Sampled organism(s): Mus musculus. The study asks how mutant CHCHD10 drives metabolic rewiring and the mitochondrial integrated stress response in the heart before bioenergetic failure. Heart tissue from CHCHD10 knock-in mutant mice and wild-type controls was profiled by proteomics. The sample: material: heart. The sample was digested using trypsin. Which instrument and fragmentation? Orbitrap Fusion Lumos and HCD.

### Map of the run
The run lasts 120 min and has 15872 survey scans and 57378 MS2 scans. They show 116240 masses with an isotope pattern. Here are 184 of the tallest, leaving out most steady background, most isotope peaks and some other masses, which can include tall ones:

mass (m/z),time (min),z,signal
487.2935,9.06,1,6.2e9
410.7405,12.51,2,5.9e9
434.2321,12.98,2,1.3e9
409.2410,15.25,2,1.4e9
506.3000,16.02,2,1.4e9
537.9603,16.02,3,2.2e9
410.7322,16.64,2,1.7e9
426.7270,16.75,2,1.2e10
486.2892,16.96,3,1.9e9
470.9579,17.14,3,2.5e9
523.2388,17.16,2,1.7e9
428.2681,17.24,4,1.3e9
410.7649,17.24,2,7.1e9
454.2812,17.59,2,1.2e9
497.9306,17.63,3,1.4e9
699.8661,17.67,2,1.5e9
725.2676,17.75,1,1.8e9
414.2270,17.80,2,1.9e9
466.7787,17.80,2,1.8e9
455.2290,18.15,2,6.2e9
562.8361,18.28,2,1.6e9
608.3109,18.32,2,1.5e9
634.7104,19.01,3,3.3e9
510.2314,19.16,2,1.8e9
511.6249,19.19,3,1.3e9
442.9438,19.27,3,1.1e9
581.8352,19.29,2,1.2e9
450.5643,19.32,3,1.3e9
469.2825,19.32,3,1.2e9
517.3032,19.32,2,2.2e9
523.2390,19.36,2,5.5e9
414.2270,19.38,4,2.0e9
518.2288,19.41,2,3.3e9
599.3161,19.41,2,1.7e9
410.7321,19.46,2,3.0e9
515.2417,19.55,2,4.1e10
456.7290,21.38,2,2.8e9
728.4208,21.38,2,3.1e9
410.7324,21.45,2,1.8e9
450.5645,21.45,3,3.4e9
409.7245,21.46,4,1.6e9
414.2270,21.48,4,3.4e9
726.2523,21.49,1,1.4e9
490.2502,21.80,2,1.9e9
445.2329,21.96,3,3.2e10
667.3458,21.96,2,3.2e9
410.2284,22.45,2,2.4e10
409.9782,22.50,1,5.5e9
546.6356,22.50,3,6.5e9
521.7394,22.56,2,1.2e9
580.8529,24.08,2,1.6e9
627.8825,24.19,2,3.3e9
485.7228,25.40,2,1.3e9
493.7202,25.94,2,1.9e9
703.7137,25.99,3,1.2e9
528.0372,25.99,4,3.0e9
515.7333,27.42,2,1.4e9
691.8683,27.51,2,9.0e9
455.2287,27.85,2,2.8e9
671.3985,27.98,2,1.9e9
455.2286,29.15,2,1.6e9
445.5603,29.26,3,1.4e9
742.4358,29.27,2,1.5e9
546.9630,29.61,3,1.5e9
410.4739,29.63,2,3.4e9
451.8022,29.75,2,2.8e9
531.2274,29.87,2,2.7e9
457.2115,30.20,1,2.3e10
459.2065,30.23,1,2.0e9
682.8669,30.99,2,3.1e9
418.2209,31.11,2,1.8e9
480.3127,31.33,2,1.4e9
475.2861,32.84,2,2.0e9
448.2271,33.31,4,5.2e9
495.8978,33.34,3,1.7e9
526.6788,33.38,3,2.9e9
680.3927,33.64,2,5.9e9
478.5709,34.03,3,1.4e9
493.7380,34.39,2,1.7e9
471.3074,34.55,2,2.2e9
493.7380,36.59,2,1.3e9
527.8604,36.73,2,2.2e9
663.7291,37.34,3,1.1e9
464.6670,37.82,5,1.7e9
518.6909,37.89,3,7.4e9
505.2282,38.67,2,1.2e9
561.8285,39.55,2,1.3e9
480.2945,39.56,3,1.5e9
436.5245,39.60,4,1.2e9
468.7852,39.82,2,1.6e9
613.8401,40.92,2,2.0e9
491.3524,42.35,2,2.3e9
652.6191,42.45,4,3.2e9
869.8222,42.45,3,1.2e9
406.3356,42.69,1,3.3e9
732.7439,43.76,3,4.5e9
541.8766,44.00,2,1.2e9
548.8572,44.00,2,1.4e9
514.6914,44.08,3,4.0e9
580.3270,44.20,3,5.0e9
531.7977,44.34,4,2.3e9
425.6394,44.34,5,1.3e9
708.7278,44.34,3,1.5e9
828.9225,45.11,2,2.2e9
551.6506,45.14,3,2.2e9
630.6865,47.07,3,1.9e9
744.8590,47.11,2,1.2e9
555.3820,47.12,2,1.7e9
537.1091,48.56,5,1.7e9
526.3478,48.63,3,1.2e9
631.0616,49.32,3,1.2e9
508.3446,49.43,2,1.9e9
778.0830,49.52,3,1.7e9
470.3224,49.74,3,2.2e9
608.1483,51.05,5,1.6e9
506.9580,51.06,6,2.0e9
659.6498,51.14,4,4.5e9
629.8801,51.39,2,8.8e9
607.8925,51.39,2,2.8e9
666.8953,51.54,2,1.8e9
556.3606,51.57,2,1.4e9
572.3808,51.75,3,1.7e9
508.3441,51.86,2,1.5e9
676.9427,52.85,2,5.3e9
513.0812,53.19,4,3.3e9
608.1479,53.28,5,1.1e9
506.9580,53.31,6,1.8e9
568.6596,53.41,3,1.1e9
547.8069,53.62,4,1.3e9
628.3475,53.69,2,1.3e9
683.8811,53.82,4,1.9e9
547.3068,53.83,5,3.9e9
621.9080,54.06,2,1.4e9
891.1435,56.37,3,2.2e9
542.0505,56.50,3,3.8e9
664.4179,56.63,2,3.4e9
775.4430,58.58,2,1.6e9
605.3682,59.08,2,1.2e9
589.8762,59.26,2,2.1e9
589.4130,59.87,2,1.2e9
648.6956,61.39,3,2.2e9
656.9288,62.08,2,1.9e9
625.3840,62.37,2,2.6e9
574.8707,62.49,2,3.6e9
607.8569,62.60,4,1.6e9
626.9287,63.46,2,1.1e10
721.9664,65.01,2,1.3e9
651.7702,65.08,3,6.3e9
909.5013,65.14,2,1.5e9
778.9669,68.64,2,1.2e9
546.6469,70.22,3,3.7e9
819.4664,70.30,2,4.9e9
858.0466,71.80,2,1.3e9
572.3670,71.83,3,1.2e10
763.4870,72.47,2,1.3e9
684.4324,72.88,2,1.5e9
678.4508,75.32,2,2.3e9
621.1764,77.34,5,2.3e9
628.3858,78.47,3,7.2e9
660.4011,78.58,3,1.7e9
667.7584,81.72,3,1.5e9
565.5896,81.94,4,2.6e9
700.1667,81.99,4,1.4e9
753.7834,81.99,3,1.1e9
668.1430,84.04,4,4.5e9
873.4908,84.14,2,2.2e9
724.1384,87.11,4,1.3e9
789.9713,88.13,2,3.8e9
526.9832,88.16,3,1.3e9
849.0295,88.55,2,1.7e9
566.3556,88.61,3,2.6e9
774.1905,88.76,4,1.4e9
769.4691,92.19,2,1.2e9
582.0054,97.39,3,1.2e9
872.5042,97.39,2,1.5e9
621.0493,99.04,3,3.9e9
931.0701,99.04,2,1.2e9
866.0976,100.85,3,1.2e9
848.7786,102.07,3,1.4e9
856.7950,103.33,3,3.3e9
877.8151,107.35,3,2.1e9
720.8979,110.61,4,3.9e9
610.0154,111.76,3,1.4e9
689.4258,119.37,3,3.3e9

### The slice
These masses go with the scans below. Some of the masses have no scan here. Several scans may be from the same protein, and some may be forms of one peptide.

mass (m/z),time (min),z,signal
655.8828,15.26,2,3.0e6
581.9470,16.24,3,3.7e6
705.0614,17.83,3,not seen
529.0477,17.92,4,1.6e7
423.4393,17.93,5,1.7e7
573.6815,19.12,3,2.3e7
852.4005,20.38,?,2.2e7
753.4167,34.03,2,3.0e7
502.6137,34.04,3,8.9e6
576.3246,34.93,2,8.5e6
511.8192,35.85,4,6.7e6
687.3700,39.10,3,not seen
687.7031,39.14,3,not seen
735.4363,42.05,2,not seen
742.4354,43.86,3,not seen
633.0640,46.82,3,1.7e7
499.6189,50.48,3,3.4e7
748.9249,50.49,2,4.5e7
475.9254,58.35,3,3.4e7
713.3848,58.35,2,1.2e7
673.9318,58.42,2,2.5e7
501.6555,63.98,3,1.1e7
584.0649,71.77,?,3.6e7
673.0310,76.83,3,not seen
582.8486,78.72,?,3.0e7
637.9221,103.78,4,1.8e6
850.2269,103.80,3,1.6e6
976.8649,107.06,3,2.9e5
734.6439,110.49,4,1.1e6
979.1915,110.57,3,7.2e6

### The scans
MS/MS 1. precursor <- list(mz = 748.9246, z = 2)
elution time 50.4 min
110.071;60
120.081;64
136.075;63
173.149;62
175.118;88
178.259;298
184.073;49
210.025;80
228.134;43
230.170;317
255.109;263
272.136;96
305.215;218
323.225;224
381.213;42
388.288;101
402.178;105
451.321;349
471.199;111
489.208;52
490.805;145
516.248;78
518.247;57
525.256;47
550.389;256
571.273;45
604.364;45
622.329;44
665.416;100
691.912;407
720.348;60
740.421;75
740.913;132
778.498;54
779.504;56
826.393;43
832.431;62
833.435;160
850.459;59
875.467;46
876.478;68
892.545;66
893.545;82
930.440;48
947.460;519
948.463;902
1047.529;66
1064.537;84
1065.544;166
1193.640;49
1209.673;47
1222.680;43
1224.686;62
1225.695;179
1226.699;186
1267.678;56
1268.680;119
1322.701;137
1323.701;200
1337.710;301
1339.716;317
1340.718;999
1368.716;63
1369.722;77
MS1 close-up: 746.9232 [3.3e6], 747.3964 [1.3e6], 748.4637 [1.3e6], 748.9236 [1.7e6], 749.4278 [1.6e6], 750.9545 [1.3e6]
Hits: {"DRFSVNLDVK[+304.2071]": "near certain, 99%"}
Source protein: Alpha-crystallin B chain (Cryab, P23927)
Identified fragments:
451.321: y_1 +K[+304.2071]
550.389: y_2 +V
665.416: y_3 +D
778.498: y_4 +L
892.545: y_5 +N
272.136: b_2 +DR
832.431: b_7
947.460: b_8 +D
255.109: b_2-NH3
402.178: b_3-NH3
489.208: b_4-NH3
930.440: b_8-NH3
120.081: immonium F
305.215: whole tag

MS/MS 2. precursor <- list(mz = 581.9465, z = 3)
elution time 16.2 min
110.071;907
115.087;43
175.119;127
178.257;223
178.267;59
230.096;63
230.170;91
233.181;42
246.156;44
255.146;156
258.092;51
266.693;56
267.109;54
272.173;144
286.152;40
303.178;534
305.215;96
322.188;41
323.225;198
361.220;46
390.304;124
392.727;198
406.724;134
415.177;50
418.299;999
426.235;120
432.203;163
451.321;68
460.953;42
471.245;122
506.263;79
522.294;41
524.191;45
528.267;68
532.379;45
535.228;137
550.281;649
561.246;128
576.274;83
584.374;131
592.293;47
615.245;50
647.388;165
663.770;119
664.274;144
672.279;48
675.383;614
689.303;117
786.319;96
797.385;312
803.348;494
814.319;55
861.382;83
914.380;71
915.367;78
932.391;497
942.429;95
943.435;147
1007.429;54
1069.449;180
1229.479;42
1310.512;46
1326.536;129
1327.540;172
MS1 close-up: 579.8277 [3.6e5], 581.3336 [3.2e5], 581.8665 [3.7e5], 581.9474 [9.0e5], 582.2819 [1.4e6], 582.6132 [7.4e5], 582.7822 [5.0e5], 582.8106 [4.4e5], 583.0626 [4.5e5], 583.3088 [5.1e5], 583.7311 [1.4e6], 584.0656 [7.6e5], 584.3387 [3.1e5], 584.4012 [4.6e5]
Hits: {"[+304.2071]-LPC[+57.0215]HENQEC[+57.0215]PR": "near certain, 99%"}
Source protein: Isoform C of Fibulin-1 (Fbln1, Q08879-2)
Identified fragments:
175.119: y_1 +R
272.173: y_2 +P
432.203: y_3 +C[+57.0215]
561.246: y_4 +E
689.303: y_5 +Q
803.348: y_6 +N
932.391: y_7 +E
1069.449: y_8 +H
535.228: y_8 2+
1229.479: y_9 +C[+57.0215]
615.245: y_9 2+
1326.536: y_10 +P
663.770: y_10 2+
418.299: b_1 +[+304.2071]-L
675.383: b_3 +PC[+57.0215]
406.724: b_4 2+ +H
471.245: b_5 2+ +E
528.267: b_6 2+ +N
592.293: b_7 2+ +Q
255.146: y_2-NH3
415.177: y_3-NH3
672.279: y_5-NH3
786.319: y_6-NH3
914.380: y_7-H2O
915.367: y_7-NH3
390.304: a_1
647.388: a_3
576.274: p-NH3 3+
230.096: PC[+57.0215]-CO internal
258.092: PC[+57.0215] internal
267.109: HE internal
524.191: PC[+57.0215]HE internal
110.071: immonium H
305.215: whole tag
664.274: y_10 2+ M+1
1327.540: y_10 M+1

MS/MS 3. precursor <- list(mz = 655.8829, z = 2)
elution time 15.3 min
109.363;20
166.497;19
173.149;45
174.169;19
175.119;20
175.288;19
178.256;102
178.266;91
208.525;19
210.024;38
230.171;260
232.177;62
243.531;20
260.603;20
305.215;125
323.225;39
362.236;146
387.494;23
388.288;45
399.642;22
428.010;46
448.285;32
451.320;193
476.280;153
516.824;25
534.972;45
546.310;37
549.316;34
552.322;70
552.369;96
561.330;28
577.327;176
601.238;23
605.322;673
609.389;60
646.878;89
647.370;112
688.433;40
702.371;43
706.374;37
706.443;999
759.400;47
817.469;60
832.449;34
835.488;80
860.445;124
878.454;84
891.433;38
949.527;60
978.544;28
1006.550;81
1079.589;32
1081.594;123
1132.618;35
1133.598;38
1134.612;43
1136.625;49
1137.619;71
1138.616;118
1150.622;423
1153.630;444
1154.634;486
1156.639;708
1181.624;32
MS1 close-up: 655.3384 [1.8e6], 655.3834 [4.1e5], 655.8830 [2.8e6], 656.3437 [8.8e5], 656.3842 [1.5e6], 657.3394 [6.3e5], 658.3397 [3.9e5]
Hits: {"[+304.2071]-GNEPGTK[+304.2071]": "near certain, 99%"}
Source protein: DnaJ homolog subfamily A member 3, mitochondrial (Dnaja3, Q99M87)
Identified fragments:
451.320: y_1 +K[+304.2071]
552.369: y_2 +T
609.389: y_3 +G
706.443: y_4 +P
835.488: y_5 +E
949.527: y_6 +N
362.236: b_1 +[+304.2071]-G
476.280: b_2 +N
605.322: b_3 +E
702.371: b_4 +P
759.400: b_5 +G
860.445: b_6 +T
688.433: y_4-H2O
817.469: y_5-H2O
448.285: a_2
577.327: a_3
832.449: a_6
646.878: p-H2O 2+
647.370: p-NH3 2+
305.215: whole tag

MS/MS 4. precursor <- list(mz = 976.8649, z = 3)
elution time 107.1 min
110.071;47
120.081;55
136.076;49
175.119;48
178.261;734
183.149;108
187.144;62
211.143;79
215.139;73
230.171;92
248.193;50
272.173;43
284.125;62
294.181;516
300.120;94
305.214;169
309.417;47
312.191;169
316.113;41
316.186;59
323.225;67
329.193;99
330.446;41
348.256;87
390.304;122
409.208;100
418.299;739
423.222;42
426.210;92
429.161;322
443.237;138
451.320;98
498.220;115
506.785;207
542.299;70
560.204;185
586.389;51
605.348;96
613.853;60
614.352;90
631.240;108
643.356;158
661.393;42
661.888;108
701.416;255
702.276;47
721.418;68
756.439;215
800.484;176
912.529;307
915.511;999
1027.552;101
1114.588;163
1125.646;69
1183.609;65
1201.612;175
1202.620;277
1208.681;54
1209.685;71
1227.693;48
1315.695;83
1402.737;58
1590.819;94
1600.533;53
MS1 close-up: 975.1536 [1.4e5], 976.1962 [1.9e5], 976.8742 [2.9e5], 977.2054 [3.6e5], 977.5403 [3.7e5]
Hits: {"[+304.2071]-IPADVDPLTITSSLSSDGVLTVNGPR": "near certain, 99%"}
Source protein: Alpha-crystallin B chain (Cryab, P23927)
Identified fragments:
175.119: y_1 +R
272.173: y_2 +P
329.193: y_3 +G
443.237: y_4 +N
542.299: y_5 +V
643.356: y_6 +T
756.439: y_7 +L
912.529: y_9 +GV
1027.552: y_10 +D
1114.588: y_11 +S
1201.612: y_12 +S
418.299: b_1 +[+304.2071]-I
586.389: b_3 +PA
701.416: b_4 +D
800.484: b_5 +V
915.511: b_6 +D
1125.646: b_8 +PL
426.210: y_4-NH3
1183.609: y_12-H2O
1208.681: b_9-H2O
390.304: a_1
183.149: PL-CO internal
187.144: LT-CO internal
211.143: PL internal
215.139: LT internal
284.125: PAD internal
294.181: PLT-H2O internal
312.191: PLT internal
316.186: TIT internal
498.220: PADVD internal
305.214: whole tag
1209.685: b_9-H2O M+1

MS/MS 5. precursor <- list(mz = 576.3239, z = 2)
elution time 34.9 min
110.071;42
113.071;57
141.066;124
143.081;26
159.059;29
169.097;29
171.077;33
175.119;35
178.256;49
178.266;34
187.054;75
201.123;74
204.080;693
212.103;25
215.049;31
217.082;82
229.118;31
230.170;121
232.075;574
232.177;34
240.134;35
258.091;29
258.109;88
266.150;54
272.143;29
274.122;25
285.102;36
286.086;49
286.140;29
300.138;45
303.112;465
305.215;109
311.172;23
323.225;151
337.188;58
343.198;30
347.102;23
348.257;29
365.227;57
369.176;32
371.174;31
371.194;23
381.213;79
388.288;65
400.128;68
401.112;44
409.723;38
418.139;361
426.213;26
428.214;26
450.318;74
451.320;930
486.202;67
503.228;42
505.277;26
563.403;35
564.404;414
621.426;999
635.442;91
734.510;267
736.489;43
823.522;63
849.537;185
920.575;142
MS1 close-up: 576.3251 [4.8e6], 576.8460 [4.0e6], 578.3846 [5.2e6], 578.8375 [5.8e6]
Hits: {"C[+57.0215]AADLGLK[+304.2071]": "near certain, 99%"}
Source protein: Adenosine 5'-monophosphoramidase HINT1 (Hint1, P70349)
Identified fragments:
451.320: y_1 +K[+304.2071]
564.404: y_2 +L
621.426: y_3 +G
734.510: y_4 +L
849.537: y_5 +D
920.575: y_6 +A
232.075: b_2 +C[+57.0215]A
303.112: b_3 +A
418.139: b_4 +D
285.102: b_3-H2O
400.128: b_4-H2O
204.080: a_2
143.081: AA internal
201.123: DL-CO internal
229.118: DL internal
258.109: AAD internal
286.140: DLG internal
371.194: AADL internal
305.215: whole tag

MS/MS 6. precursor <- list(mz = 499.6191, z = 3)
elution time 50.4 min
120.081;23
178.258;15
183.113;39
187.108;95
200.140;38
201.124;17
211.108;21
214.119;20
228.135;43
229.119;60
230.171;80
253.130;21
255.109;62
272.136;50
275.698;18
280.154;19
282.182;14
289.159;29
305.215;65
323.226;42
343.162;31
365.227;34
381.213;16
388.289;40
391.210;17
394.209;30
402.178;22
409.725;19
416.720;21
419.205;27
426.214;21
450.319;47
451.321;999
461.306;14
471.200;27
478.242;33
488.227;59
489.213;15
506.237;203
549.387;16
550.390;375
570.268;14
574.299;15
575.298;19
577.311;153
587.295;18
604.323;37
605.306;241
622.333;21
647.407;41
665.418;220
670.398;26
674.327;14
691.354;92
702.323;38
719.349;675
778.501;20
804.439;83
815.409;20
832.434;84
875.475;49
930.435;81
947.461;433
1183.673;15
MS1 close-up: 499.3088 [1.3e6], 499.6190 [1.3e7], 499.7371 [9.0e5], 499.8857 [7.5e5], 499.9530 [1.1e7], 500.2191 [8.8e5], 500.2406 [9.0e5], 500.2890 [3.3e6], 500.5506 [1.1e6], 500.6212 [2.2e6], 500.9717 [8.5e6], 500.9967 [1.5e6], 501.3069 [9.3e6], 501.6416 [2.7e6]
The same neutral mass as scan 1, at another charge and at about the same time. The peaks in common include that scan's b_2, b_7, b_8, y_1, y_2, y_3 and y_4.
Hits: {"DRFSVNLDVK[+304.2071]": "near certain, 99%"}
Source protein: Alpha-crystallin B chain (Cryab, P23927)
Identified fragments:
451.321: y_1 +K[+304.2071]
550.390: y_2 +V
275.698: y_2 2+
665.418: y_3 +D
778.501: y_4 +L
272.136: b_2 +DR
419.205: b_3 +F
506.237: b_4 +S
605.306: b_5 +V
719.349: b_6 +N
832.434: b_7 +L
416.720: b_7 2+
947.461: b_8 +D
647.407: y_3-H2O
255.109: b_2-NH3
402.178: b_3-NH3
488.227: b_4-H2O
489.213: b_4-NH3
587.295: b_5-H2O
702.323: b_6-NH3
815.409: b_7-NH3
930.435: b_8-NH3
391.210: a_3
478.242: a_4
577.311: a_5
691.354: a_6
804.439: a_7
187.108: SV internal
200.140: NL-CO internal
201.124: LD-CO internal
214.119: VN internal
228.135: NL internal
229.119: LD internal
343.162: NLD internal
120.081: immonium F
305.215: whole tag

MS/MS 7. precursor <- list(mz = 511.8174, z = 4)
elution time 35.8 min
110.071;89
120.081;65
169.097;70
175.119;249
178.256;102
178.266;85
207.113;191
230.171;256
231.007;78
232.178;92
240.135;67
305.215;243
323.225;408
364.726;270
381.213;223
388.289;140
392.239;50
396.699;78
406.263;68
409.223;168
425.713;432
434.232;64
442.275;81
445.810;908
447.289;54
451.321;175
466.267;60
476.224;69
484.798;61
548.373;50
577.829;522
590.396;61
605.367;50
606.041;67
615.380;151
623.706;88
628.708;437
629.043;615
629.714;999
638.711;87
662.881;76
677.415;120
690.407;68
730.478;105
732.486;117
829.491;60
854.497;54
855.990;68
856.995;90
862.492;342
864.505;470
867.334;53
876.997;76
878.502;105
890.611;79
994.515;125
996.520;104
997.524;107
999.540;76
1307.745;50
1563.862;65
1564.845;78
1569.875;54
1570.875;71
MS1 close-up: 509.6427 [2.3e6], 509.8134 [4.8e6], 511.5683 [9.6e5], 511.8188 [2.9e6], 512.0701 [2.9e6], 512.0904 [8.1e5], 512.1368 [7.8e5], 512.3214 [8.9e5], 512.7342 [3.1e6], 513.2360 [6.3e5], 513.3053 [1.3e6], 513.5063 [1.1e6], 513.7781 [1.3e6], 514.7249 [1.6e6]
Hits: {"[+304.2071]-K[+304.2071]C[+57.0215]AADLGLK[+304.2071]R": "very likely, 90%"}
Source protein: Adenosine 5'-monophosphoramidase HINT1 (Hint1, P70349)
Identified fragments:
175.119: y_1 +R
890.611: y_5
445.810: y_5 2+
1307.745: y_9
484.798: b_3 2+ +[+304.2071]-K[+304.2071]C[+57.0215]A
577.829: b_5 2+ +AD
662.881: b_7 2+ +LG
590.396: y_2-NH3
305.215: whole tag

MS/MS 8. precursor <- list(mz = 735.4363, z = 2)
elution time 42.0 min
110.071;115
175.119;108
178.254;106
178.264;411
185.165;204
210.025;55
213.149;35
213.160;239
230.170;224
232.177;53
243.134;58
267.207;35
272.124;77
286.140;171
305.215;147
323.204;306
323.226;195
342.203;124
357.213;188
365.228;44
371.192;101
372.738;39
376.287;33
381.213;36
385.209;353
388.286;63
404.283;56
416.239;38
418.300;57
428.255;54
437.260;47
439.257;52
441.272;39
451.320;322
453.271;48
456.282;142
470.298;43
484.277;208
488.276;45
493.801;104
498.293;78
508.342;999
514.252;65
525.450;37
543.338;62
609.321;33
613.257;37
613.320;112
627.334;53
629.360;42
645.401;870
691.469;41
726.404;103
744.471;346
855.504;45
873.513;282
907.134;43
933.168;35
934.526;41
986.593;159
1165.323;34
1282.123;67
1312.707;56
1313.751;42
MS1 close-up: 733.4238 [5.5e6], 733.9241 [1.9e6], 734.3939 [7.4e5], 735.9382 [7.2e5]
Hits: {"VLGDVIEVHGK[+304.2071]": "near certain, 99%"}
Source protein: Alpha-crystallin B chain (Cryab, P23927)
Identified fragments:
451.320: y_1 +K[+304.2071]
508.342: y_2 +G
645.401: y_3 +H
744.471: y_4 +V
873.513: y_5 +E
437.260: y_5 2+
986.593: y_6 +I
493.801: y_6 2+
543.338: y_7 2+ +V
629.360: y_9 2+ +GD
213.160: b_2 +VL
385.209: b_4 +GD
484.277: b_5 +V
726.404: b_7 +IE
855.504: y_5-H2O
428.255: y_5-H2O 2+
185.165: a_2
357.213: a_4
456.282: a_5
243.134: IE internal
272.124: GDV internal
286.140: LGD internal
342.203: VIE internal
441.272: VIEV internal
110.071: immonium H
305.215: whole tag

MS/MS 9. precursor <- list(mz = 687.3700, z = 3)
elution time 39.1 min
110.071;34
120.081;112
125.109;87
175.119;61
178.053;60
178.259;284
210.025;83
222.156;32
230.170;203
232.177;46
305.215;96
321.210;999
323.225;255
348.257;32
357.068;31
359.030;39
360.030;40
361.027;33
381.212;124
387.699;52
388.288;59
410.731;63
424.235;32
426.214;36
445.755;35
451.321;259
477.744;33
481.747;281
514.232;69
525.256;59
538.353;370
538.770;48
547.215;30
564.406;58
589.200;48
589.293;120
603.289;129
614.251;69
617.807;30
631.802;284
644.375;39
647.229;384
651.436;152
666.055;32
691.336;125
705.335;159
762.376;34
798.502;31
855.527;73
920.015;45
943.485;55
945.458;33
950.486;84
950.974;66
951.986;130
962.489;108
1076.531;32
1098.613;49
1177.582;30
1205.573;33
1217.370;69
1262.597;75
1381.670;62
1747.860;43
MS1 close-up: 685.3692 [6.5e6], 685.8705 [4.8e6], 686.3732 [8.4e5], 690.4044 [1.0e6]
Hits: {"[+304.2071]-REAGEDNEGFLSK[+304.2071]": "near certain, 99%"}
Source protein: DnaJ homolog subfamily A member 3, mitochondrial (Dnaja3, Q99M87)
Identified fragments:
451.321: y_1 +K[+304.2071]
538.353: y_2 +S
651.436: y_3 +L
798.502: y_4 +F
855.527: y_5 +G
1098.613: y_7 +NE
424.235: b_5 2+
962.489: b_6 +D
481.747: b_6 2+
1076.531: b_7 +N
538.770: b_7 2+
1205.573: b_8 +E
603.289: b_8 2+
1262.597: b_9 +G
631.802: b_9 2+
705.335: b_10 2+ +F
644.375: b_3-NH3
945.458: b_6-NH3
1177.582: a_8
120.081: immonium F
305.215: whole tag

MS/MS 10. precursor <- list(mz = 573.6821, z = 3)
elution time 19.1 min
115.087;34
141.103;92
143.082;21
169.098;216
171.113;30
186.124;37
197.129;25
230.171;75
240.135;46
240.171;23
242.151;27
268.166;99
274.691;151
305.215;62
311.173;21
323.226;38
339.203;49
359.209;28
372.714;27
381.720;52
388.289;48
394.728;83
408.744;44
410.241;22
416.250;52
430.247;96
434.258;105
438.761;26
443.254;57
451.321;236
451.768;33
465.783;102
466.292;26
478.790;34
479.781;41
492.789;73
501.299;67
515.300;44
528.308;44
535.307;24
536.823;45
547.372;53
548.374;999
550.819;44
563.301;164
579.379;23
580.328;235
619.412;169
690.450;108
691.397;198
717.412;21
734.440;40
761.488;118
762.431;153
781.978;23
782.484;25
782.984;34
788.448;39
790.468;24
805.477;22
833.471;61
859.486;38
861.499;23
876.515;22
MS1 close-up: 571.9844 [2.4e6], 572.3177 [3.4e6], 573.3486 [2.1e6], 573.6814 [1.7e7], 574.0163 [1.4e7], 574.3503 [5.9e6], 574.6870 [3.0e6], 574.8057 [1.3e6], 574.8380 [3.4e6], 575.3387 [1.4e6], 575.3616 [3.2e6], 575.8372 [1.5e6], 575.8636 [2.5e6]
Hits: {"EEK[+304.2071]PAVAAAPK[+304.2071]": "near certain, 99%"}
Source protein: Alpha-crystallin B chain (Cryab, P23927)
Identified fragments:
451.321: y_1 +K[+304.2071]
548.374: y_2 +P
274.691: y_2 2+
619.412: y_3 +A
690.450: y_4 +A
761.488: y_5 +A
691.397: b_3 +EEK[+304.2071]
788.448: b_4 +P
394.728: b_4 2+
859.486: b_5 +A
430.247: b_5 2+
479.781: b_6 2+ +V
515.300: b_7 2+ +A
550.819: b_8 2+ +A
115.087: AA-CO internal
141.103: PA-CO internal
143.082: AA internal
169.098: PA internal
171.113: AV internal
240.135: AAP internal
242.151: AVA internal
268.166: PAV internal
311.173: AAAP internal
339.203: PAVA internal
410.241: PAVAA internal
305.215: whole tag

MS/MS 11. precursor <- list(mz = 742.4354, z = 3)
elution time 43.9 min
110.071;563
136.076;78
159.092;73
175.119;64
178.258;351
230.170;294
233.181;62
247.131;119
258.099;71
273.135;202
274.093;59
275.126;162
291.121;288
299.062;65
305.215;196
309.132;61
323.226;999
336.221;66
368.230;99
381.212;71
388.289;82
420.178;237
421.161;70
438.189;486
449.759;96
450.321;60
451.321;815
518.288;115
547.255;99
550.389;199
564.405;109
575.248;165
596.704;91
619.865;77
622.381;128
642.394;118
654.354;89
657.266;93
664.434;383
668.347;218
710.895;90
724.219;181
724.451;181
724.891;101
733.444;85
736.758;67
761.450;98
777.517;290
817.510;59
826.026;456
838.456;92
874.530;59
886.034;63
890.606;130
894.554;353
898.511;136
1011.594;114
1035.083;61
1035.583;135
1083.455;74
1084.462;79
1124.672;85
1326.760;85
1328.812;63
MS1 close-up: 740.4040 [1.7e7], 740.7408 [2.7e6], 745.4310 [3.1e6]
Hits: {"[+304.2071]-NWHHGLSAQILNVK[+304.2071]": "very likely, 90%"}
Source protein: Isoform 5 of LIM domain-binding protein 3 (Ldb3, Q9JKS4-5)
Identified fragments:
451.321: y_1 +K[+304.2071]
550.389: y_2 +V
664.434: y_3 +N
777.517: y_4 +L
890.606: y_5 +I
668.347: b_9 2+
724.891: b_10 2+ +I
838.456: b_12 2+ +LN
733.444: y_11-H2O 2+
736.758: p-NH3 3+
110.071: immonium H
159.092: immonium W
305.215: whole tag

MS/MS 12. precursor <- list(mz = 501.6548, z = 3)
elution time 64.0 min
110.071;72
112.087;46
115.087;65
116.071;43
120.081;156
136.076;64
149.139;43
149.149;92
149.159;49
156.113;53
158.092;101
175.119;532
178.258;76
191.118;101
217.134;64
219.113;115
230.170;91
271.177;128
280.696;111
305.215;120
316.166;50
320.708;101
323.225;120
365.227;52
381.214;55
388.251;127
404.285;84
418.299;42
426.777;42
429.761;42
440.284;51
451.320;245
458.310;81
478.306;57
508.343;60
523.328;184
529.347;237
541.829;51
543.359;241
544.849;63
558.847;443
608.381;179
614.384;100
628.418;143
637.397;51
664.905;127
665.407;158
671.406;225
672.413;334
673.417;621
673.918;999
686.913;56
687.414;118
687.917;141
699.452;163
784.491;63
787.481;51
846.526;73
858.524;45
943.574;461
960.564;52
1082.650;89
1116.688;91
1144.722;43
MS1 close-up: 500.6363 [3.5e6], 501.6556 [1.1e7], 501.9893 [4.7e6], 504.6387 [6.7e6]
Hits: {"[+304.2071]-VRPFAVAAVLR": "near certain, 99%"}
Source protein: Phenylalanine--tRNA ligase beta subunit (Farsb, Q9WUA2)
Identified fragments:
175.119: y_1 +R
458.310: y_4 +AVL
529.347: y_5 +A
628.418: y_6 +V
699.452: y_7 +A
846.526: y_8 +F
943.574: y_9 +P
404.285: b_1 +[+304.2071]-V
280.696: b_2 2+ +R
523.328: b_7 2+
1116.688: b_8 +A
558.847: b_8 2+
608.381: b_9 2+ +V
158.092: y_1-NH3
271.177: y_2-NH3
1082.650: y_10-NH3
541.829: y_10-NH3 2+
543.359: b_2-NH3
320.708: b_3-NH3 2+
787.481: b_4-NH3
858.524: b_5-NH3
429.761: b_5-NH3 2+
191.118: FA-CO internal
219.113: FA internal
316.166: PFA internal
112.087: immonium R-NH3
120.081: immonium F
305.215: whole tag

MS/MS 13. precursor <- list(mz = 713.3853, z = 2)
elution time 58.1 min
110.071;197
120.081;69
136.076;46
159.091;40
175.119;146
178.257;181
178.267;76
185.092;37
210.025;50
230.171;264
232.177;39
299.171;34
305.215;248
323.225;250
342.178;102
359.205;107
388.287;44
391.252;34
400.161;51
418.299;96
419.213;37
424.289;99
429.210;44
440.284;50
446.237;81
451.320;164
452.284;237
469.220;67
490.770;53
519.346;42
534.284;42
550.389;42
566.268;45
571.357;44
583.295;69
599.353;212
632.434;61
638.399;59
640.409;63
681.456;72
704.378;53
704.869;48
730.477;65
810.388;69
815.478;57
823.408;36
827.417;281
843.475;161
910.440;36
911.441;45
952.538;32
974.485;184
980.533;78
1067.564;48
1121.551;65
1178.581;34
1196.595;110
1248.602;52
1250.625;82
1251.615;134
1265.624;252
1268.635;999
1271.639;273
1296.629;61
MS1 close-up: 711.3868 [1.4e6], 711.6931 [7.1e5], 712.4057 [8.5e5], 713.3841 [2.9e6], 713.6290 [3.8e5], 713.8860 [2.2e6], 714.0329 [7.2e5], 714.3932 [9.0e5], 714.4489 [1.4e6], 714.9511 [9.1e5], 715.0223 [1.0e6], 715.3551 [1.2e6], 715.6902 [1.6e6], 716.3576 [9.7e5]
Hits: {"[+304.2071]-FFPFHSPSR": "near certain, 99%"}
Source protein: Alpha-crystallin B chain (Cryab, P23927)
Identified fragments:
175.119: y_1 +R
359.205: y_3 +PS
446.237: y_4 +S
583.295: y_5 +H
827.417: y_7 +PF
974.485: y_8 +F
452.284: b_1 +[+304.2071]-F
599.353: b_2 +F
843.475: b_4 +PF
980.533: b_5 +H
490.770: b_5 2+
1067.564: b_6 +S
534.284: b_6 2+
342.178: y_3-NH3
429.210: y_4-NH3
566.268: y_5-NH3
810.388: y_7-NH3
424.289: a_1
571.357: a_2
815.478: a_4
952.538: a_5
704.378: p-H2O 2+
704.869: p-NH3 2+
469.220: PFHS internal
110.071: immonium H
120.081: immonium F
305.215: whole tag

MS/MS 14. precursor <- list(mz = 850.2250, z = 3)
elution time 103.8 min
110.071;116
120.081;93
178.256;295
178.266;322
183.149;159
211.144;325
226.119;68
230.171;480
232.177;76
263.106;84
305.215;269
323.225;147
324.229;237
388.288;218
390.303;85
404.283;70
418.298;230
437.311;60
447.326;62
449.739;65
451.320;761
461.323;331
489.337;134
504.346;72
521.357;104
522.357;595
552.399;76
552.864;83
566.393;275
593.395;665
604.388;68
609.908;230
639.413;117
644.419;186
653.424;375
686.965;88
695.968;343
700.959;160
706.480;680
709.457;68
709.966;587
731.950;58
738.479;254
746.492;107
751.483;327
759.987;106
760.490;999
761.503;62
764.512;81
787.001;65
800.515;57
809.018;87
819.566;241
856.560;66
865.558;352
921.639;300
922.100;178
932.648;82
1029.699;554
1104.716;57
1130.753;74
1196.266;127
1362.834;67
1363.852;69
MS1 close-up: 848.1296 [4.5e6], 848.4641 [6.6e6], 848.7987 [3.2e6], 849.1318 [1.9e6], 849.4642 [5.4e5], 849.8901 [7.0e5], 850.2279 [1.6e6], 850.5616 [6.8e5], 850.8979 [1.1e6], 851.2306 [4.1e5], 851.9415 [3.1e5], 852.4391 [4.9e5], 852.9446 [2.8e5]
Hits: {"[+304.2071]-LAK[+304.2071]PLSSLTPLILAAK[+304.2071]": "very likely, 90%", "[+304.2071]-LAK[+304.2071]PLSSLTPLIIAAK[+304.2071]": "long shot, 10%"}
Source protein: Serine/threonine-protein kinase PAK 2 (Pak2, Q8CIN4) (or a close relative)
Identified fragments for the leading candidate:
451.320: y_1 +K[+304.2071]
522.357: y_2 +A
593.395: y_3 +A
706.480: y_4 +L
819.566: y_5 +I
932.648: y_6 +L
1029.699: y_7 +P
1130.753: y_8 +T
709.457: y_11 2+ +SSL
418.298: b_1 +[+304.2071]-L
489.337: b_2 +A
921.639: b_3 +K[+304.2071]
461.323: b_3 2+
566.393: b_5 2+ +PL
609.908: b_6 2+ +S
653.424: b_7 2+ +S
709.966: b_8 2+ +L
760.490: b_9 2+ +T
809.018: b_10 2+ +P
865.558: b_11 2+ +L
922.100: b_12 2+ +I
504.346: y_2-H2O
644.419: b_7-H2O 2+
700.959: b_8-H2O 2+
751.483: b_9-H2O 2+
856.560: b_11-H2O 2+
390.303: a_1
183.149: PL-CO internal
211.144: PL internal
324.229: PLI internal
437.311: PLIL internal
305.215: whole tag

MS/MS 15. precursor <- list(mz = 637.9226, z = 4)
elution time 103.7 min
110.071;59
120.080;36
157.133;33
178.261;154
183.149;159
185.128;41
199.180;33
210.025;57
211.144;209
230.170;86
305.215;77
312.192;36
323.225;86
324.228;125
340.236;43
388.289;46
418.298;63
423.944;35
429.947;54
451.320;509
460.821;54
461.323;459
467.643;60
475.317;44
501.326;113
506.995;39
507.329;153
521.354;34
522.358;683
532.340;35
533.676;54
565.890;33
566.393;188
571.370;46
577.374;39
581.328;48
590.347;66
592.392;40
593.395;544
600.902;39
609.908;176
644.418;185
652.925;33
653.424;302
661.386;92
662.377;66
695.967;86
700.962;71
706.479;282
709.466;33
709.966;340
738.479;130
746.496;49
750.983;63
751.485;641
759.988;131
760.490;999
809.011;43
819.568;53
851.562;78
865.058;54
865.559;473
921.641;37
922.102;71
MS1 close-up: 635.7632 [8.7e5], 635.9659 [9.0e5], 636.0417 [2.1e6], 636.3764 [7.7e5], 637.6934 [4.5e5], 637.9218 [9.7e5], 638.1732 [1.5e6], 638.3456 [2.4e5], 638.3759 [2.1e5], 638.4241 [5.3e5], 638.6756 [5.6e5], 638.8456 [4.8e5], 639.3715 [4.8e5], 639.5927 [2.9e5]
Same neutral mass as scan 14, at another charge and at about the same time. Shared peaks include scan 14's b_10 2+, b_11 2+, b_12 2+, y_1, y_2, y_3, y_4 and y_5.
Hits: {"[+304.2071]-LAK[+304.2071]PLSSLTPLILAAK[+304.2071]": "very likely, 90%", "[+304.2071]-LAK[+304.2071]PLSSLTPLIIAAK[+304.2071]": "long shot, 10%"}
Source protein: Serine/threonine-protein kinase PAK 2 (Pak2, Q8CIN4) (or a close relative)
Identified fragments for the leading candidate:
451.320: y_1 +K[+304.2071]
522.358: y_2 +A
593.395: y_3 +A
706.479: y_4 +L
819.568: y_5 +I
418.298: b_1 +[+304.2071]-L
921.641: b_3 +AK[+304.2071]
461.323: b_3 2+
566.393: b_5 2+ +PL
609.908: b_6 2+ +S
653.424: b_7 2+ +S
709.966: b_8 2+ +L
760.490: b_9 2+ +T
809.011: b_10 2+ +P
865.559: b_11 2+ +L
922.102: b_12 2+ +I
600.902: b_6-H2O 2+
644.418: b_7-H2O 2+
700.962: b_8-H2O 2+
751.485: b_9-H2O 2+
157.133: LA-CO internal
183.149: PL-CO internal
185.128: LA internal
211.144: PL internal
312.192: LTP internal
324.228: PLI internal
305.215: whole tag

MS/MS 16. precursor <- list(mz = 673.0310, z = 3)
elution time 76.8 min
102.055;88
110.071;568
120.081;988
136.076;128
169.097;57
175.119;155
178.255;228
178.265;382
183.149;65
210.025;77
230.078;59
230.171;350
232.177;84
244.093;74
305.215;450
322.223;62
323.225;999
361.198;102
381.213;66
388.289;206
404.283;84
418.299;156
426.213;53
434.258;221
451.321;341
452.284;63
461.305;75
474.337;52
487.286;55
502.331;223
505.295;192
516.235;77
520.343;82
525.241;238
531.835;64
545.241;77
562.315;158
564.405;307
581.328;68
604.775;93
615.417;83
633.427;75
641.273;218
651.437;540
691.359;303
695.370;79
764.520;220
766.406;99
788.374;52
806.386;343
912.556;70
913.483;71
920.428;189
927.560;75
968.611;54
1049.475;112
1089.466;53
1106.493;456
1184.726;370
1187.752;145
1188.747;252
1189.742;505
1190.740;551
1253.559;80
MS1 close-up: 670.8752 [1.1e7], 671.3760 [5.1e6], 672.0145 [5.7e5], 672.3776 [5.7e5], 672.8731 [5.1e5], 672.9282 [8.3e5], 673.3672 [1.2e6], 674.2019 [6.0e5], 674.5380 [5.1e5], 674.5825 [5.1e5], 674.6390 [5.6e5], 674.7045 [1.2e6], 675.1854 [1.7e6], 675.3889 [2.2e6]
Hits: {"[+304.2071]-EAGEDNEGFLSK[+304.2071]L": "near certain, 99%"}
Source protein: DnaJ homolog subfamily A member 3, mitochondrial (Dnaja3, Q99M87)
Identified fragments:
564.405: y_2 +K[+304.2071]L
651.437: y_3 +S
764.520: y_4 +L
968.611: y_6 +GF
434.258: b_1 +[+304.2071]-E
505.295: b_2 +A
562.315: b_3 +G
691.359: b_4 +E
806.386: b_5 +D
920.428: b_6 +N
1049.475: b_7 +E
1106.493: b_8 +G
1253.559: b_9 +F
633.427: y_3-H2O
487.286: b_2-H2O
788.374: b_5-H2O
1089.466: b_8-NH3
102.055: immonium E
120.081: immonium F
305.215: whole tag

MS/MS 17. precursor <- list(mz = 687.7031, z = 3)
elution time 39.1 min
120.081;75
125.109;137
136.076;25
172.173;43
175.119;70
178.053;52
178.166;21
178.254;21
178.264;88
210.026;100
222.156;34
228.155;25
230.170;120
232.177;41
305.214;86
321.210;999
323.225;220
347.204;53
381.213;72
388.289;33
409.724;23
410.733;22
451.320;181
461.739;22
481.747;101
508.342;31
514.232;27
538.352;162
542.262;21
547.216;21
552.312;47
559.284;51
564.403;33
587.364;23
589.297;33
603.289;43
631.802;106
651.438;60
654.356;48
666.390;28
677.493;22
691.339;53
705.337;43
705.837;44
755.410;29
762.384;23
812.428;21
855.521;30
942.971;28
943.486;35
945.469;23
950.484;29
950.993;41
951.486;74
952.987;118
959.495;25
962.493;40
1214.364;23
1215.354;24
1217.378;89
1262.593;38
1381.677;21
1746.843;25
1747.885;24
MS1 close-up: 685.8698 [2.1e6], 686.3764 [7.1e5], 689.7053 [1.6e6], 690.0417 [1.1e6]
Hits: {"[+304.2071]-REAGEDNEGFLSK[+304.2071] as its M+1 isotope": "near certain, 99%"}
Source protein: DnaJ homolog subfamily A member 3, mitochondrial (Dnaja3, Q99M87)
Identified fragments:
451.320: y_1 +K[+304.2071]
538.352: y_2 +S
651.438: y_3 +L
855.521: y_5 +GF
962.493: b_6
481.747: b_6 2+
603.289: b_8 2+ +NE
1262.593: b_9 +G
631.802: b_9 2+
705.337: b_10 2+ +F
945.469: b_6-NH3
120.081: immonium F
305.214: whole tag
705.837: b_10 2+ M+1

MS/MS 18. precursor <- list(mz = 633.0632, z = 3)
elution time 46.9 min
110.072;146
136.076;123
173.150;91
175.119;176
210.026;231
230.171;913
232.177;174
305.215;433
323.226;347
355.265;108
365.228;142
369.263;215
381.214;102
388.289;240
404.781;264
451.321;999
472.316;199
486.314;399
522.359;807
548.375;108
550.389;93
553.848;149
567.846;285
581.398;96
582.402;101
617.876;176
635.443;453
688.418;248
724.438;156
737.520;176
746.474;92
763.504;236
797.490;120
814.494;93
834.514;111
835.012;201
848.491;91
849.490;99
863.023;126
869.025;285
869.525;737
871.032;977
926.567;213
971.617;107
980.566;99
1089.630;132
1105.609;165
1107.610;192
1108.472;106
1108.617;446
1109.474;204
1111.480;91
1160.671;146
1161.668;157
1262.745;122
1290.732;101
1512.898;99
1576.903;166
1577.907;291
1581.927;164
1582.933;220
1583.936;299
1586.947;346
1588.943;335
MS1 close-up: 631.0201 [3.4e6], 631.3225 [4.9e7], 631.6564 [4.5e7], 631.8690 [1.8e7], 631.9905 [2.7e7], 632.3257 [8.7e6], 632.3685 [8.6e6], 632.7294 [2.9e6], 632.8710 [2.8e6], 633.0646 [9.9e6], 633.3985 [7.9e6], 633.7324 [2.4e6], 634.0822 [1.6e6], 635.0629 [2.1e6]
Hits: {"[+304.2071]-K[+304.2071]AYYQLAK[+304.2071]": "near certain, 99%"}
Source protein: DnaJ homolog subfamily A member 3, mitochondrial (Dnaja3, Q99M87)
Identified fragments:
451.321: y_1 +K[+304.2071]
522.359: y_2 +A
635.443: y_3 +L
763.504: y_4 +Q
926.567: y_5 +Y
1089.630: y_6 +Y
1160.671: y_7 +A
737.520: b_1 +[+304.2071]-K[+304.2071]
369.263: b_1 2+
404.781: b_2 2+ +A
971.617: b_3 +Y
486.314: b_3 2+
567.846: b_4 2+ +Y
1262.745: b_5 +Q
688.418: b_6 2+ +L
746.474: y_4-NH3
136.076: immonium Y
305.215: whole tag
1161.668: y_7 M+1

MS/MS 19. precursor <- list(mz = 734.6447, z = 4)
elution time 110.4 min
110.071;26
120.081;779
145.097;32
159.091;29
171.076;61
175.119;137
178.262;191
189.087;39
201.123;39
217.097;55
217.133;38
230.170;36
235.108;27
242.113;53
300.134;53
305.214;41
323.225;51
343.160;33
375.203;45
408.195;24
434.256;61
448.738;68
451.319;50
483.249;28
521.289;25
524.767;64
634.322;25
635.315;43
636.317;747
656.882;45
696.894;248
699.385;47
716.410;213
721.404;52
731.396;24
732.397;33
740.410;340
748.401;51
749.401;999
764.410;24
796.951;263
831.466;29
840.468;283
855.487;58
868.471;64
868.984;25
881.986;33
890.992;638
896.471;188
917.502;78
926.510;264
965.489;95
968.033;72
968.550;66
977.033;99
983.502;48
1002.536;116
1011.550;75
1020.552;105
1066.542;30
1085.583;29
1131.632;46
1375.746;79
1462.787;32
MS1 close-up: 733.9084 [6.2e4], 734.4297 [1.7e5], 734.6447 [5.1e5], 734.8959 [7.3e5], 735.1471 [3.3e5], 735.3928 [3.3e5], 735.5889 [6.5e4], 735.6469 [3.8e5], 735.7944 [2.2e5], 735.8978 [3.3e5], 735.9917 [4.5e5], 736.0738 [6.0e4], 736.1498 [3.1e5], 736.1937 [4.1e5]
Hits: {"[+304.2071]-ESDLFSTATSLSPFYLRPPSFLR": "near certain, 99%"}
Source protein: Alpha-crystallin B chain (Cryab, P23927)
Identified fragments:
175.119: y_1 +R
716.410: y_6
696.894: y_11 2+
740.410: y_12 2+ +S
796.951: y_13 2+ +L
840.468: y_14 2+ +S
890.992: y_15 2+ +T
926.510: y_16 2+ +A
977.033: y_17 2+ +T
1020.552: y_18 2+ +S
434.256: b_1 +[+304.2071]-E
521.289: b_2 +S
636.317: b_3 +D
749.401: b_4 +L
896.471: b_5 +F
983.502: b_6 +S
699.385: y_6-NH3
855.487: y_7-NH3
1131.632: y_9-NH3
1375.746: y_11-NH3
1462.787: y_12-NH3
831.466: y_14-H2O 2+
881.986: y_15-H2O 2+
917.502: y_16-H2O 2+
968.033: y_17-H2O 2+
1011.550: y_18-H2O 2+
731.396: b_4-H2O
965.489: b_6-H2O
1066.542: b_7-H2O
721.404: a_4
868.471: a_5
171.076: ST-H2O internal
189.087: ST internal
201.123: SL internal
217.097: FS-H2O internal
235.108: FS internal
408.195: PFY internal
120.081: immonium F
305.214: whole tag

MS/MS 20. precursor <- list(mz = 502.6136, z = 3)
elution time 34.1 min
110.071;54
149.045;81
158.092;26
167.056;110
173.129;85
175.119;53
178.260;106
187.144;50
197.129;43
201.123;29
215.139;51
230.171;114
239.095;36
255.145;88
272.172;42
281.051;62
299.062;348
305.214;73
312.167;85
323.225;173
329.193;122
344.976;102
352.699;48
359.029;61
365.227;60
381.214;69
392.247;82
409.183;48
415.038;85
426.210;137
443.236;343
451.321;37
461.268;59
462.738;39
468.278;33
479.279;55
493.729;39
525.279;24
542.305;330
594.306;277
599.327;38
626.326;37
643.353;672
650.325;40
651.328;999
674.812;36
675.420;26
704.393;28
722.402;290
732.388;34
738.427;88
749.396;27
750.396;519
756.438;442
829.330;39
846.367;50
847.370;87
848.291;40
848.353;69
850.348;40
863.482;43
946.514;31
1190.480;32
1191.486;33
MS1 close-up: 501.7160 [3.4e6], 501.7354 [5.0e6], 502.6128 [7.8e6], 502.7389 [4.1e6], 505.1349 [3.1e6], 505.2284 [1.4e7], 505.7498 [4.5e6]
Relative to scan 4, the neutral mass is about 1422.75 Da lighter. Recurring here: that scan's y_1, y_2, y_3, y_4, y_5, y_6 and y_7.
Hits: {"[+304.2071]-SSDGVLTVNGPR": "near certain, 99%"}
Source protein: Alpha-crystallin B chain (Cryab, P23927)
Identified fragments:
175.119: y_1 +R
272.172: y_2 +P
329.193: y_3 +G
443.236: y_4 +N
542.305: y_5 +V
643.353: y_6 +T
756.438: y_7 +L
392.247: b_1 +[+304.2071]-S
479.279: b_2 +S
594.306: b_3 +D
651.328: b_4 +G
750.396: b_5 +V
863.482: b_6 +L
158.092: y_1-NH3
255.145: y_2-NH3
312.167: y_3-NH3
426.210: y_4-NH3
525.279: y_5-NH3
626.326: y_6-NH3
738.427: y_7-H2O
461.268: b_2-H2O
732.388: b_5-H2O
946.514: b_7-H2O
722.402: a_5
173.129: TV-CO internal
187.144: LT-CO internal
197.129: LT-H2O internal
201.123: TV internal
215.139: LT internal
305.214: whole tag

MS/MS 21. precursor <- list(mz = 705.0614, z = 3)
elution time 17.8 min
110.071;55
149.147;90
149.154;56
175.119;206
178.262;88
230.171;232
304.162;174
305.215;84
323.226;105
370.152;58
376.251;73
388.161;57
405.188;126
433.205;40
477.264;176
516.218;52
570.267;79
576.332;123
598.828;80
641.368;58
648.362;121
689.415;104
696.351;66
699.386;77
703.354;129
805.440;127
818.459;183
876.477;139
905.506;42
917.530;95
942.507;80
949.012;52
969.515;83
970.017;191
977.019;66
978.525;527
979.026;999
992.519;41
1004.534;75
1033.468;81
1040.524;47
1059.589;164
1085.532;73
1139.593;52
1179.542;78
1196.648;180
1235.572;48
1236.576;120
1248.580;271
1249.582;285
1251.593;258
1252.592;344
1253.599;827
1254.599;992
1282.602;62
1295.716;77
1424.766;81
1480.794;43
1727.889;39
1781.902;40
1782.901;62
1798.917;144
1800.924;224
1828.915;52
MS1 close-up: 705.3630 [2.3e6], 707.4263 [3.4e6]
Hits: {"[+304.2071]-GDVIEVHGK[+304.2071]HEER": "near certain, 99%"}
Source protein: Alpha-crystallin B chain (Cryab, P23927)
Identified fragments:
175.119: y_1 +R
304.162: y_2 +E
433.205: y_3 +E
570.267: y_4 +H
1059.589: y_6 +GK[+304.2071]
1196.648: y_7 +H
598.828: y_7 2+
1295.716: y_8 +V
648.362: y_8 2+
1424.766: y_9 +E
876.477: y_12 2+ +DVI
477.264: b_2 +[+304.2071]-GD
576.332: b_3 +V
689.415: b_4 +I
818.459: b_5 +E
917.530: b_6 +V
905.506: b_11 2+
699.386: p-NH3 3+
110.071: immonium H
305.215: whole tag

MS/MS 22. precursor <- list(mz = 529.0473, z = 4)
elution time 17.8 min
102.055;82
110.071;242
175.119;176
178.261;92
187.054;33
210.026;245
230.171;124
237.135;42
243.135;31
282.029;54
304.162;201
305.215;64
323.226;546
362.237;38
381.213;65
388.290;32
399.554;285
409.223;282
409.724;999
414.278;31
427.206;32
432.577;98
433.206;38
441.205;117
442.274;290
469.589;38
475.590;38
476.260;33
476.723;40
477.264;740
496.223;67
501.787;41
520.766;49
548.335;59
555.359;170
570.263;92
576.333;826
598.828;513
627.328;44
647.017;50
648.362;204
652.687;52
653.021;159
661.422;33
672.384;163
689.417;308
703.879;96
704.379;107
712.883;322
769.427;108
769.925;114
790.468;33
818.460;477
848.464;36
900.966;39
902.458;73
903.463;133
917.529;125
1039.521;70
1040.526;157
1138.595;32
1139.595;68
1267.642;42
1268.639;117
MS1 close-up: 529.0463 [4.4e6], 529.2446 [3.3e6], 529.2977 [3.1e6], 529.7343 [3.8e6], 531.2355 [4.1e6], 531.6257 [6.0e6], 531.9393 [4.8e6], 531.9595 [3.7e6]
Same neutral mass as scan 21, in a different charge state and at about the same time. Shared peaks include that scan's b_5, b_6, y_1, y_2, y_3, y_4, y_7 2+ and y_8 2+.
Hits: {"[+304.2071]-GDVIEVHGK[+304.2071]HEER": "near certain, 99%"}
Source protein: Alpha-crystallin B chain (Cryab, P23927)
Identified fragments:
175.119: y_1 +R
304.162: y_2 +E
433.206: y_3 +E
570.263: y_4 +H
501.787: y_5 2+ +K[+304.2071]
598.828: y_7 2+ +HG
399.554: y_7 3+
648.362: y_8 2+ +V
432.577: y_8 3+
712.883: y_9 2+ +E
475.590: y_9 3+
769.427: y_10 2+ +I
362.237: b_1 +[+304.2071]-G
477.264: b_2 +D
576.333: b_3 +V
689.417: b_4 +I
818.460: b_5 +E
917.529: b_6 +V
703.879: y_9-H2O 2+
548.335: a_3
661.422: a_4
790.468: a_5
237.135: VH internal
243.135: IE internal
102.055: immonium E
110.071: immonium H
305.215: whole tag
704.379: y_9-H2O 2+ M+1
769.925: y_10 2+ M+1

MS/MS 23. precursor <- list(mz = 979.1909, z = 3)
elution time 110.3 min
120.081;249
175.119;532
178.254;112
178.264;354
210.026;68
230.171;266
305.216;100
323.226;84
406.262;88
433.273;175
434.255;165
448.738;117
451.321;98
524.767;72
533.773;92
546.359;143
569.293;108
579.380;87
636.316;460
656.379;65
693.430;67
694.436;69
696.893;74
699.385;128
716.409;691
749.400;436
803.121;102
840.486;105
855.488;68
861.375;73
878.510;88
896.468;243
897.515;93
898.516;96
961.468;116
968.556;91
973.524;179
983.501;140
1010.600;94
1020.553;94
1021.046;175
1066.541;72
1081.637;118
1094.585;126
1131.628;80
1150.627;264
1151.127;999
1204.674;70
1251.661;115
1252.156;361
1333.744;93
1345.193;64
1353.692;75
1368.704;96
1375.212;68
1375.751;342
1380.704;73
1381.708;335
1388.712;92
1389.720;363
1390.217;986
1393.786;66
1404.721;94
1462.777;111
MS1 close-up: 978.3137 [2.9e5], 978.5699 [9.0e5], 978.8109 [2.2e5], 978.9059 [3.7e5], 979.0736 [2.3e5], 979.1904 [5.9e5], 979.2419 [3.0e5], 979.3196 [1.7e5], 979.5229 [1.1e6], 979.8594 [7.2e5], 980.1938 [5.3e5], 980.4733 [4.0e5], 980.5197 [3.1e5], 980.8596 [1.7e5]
The same neutral mass as scan 19, at another charge and at about the same time. The peaks in common include that scan's b_3, b_4, b_5, b_6, y_1, y_6, y_11 2+ and y_18 2+.
Hits: {"[+304.2071]-ESDLFSTATSLSPFYLRPPSFLR": "very likely, 90%"}
Source protein: Alpha-crystallin B chain (Cryab, P23927)
Identified fragments:
175.119: y_1 +R
716.409: y_6
696.893: y_11 2+
1020.553: y_18 2+
1150.627: y_20 2+ +LF
1251.661: y_22 2+ +SD
434.255: b_1 +[+304.2071]-E
636.316: b_3 +SD
749.400: b_4 +L
896.468: b_5 +F
983.501: b_6 +S
699.385: y_6-NH3
855.488: y_7-NH3
1131.628: y_9-NH3
1375.751: y_11-NH3
1462.777: y_12-NH3
1066.541: b_7-H2O
406.262: a_1
120.081: immonium F
305.216: whole tag
1021.046: y_18 2+ M+1

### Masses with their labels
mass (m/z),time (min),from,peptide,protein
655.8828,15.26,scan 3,[+304.2071]-GNEPGTK[+304.2071],Dnaja3
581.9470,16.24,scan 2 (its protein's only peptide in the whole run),[+304.2071]-LPC[+57.0215]HENQEC[+57.0215]PR,Fbln1 (rests on one peptide)
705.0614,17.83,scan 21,[+304.2071]-GDVIEVHGK[+304.2071]HEER,Cryab
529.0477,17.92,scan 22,[+304.2071]-GDVIEVHGK[+304.2071]HEER,Cryab
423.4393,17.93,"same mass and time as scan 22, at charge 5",[+304.2071]-GDVIEVHGK[+304.2071]HEER,Cryab
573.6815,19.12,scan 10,EEK[+304.2071]PAVAAAPK[+304.2071],Cryab
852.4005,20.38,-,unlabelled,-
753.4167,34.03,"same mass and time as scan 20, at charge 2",[+304.2071]-SSDGVLTVNGPR,Cryab
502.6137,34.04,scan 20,[+304.2071]-SSDGVLTVNGPR,Cryab
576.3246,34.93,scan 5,C[+57.0215]AADLGLK[+304.2071],Hint1
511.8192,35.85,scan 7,[+304.2071]-K[+304.2071]C[+57.0215]AADLGLK[+304.2071]R,Hint1
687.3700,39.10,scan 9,[+304.2071]-REAGEDNEGFLSK[+304.2071],Dnaja3
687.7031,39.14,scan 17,[+304.2071]-REAGEDNEGFLSK[+304.2071] as its M+1 isotope,Dnaja3
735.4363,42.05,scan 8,VLGDVIEVHGK[+304.2071],Cryab
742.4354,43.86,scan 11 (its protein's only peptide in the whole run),[+304.2071]-NWHHGLSAQILNVK[+304.2071],Ldb3 (rests on one peptide)
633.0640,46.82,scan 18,[+304.2071]-K[+304.2071]AYYQLAK[+304.2071],Dnaja3
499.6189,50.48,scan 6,DRFSVNLDVK[+304.2071],Cryab
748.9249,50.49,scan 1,DRFSVNLDVK[+304.2071],Cryab
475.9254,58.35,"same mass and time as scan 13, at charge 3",[+304.2071]-FFPFHSPSR,Cryab
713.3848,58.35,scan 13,[+304.2071]-FFPFHSPSR,Cryab
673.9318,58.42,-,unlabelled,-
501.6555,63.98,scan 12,[+304.2071]-VRPFAVAAVLR,Farsb
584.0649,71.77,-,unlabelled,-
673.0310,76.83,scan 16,[+304.2071]-EAGEDNEGFLSK[+304.2071]L,Dnaja3
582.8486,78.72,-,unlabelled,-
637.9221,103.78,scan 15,[+304.2071]-LAK[+304.2071]PLSSLTPLILAAK[+304.2071],Pak2 (or a close relative)
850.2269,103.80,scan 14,[+304.2071]-LAK[+304.2071]PLSSLTPLILAAK[+304.2071],Pak2 (or a close relative)
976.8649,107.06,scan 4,[+304.2071]-IPADVDPLTITSSLSSDGVLTVNGPR,Cryab
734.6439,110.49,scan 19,[+304.2071]-ESDLFSTATSLSPFYLRPPSFLR,Cryab
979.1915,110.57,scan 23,[+304.2071]-ESDLFSTATSLSPFYLRPPSFLR,Cryab

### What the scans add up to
- Scans 1, 4, 6, 8, 10, 13, 19, 20, 21, 22 and 23: 8 peptides of Alpha-crystallin B chain (Cryab, P23927). These scans cover residues 14-22, 34-56, 73-82, 93-107, 124-149 and 164-174 of its 175 residues.
- Scans 3, 9, 16, 17 and 18: 4 peptides of DnaJ homolog subfamily A member 3, mitochondrial (Dnaja3, Q99M87). These scans cover residues 111-118, 243-249 and 461-474 of its 480 residues.
- Scans 5 and 7: 2 peptides of Adenosine 5'-monophosphoramidase HINT1 (Hint1, P70349). These scans cover residues 83-92 of its 126 residues.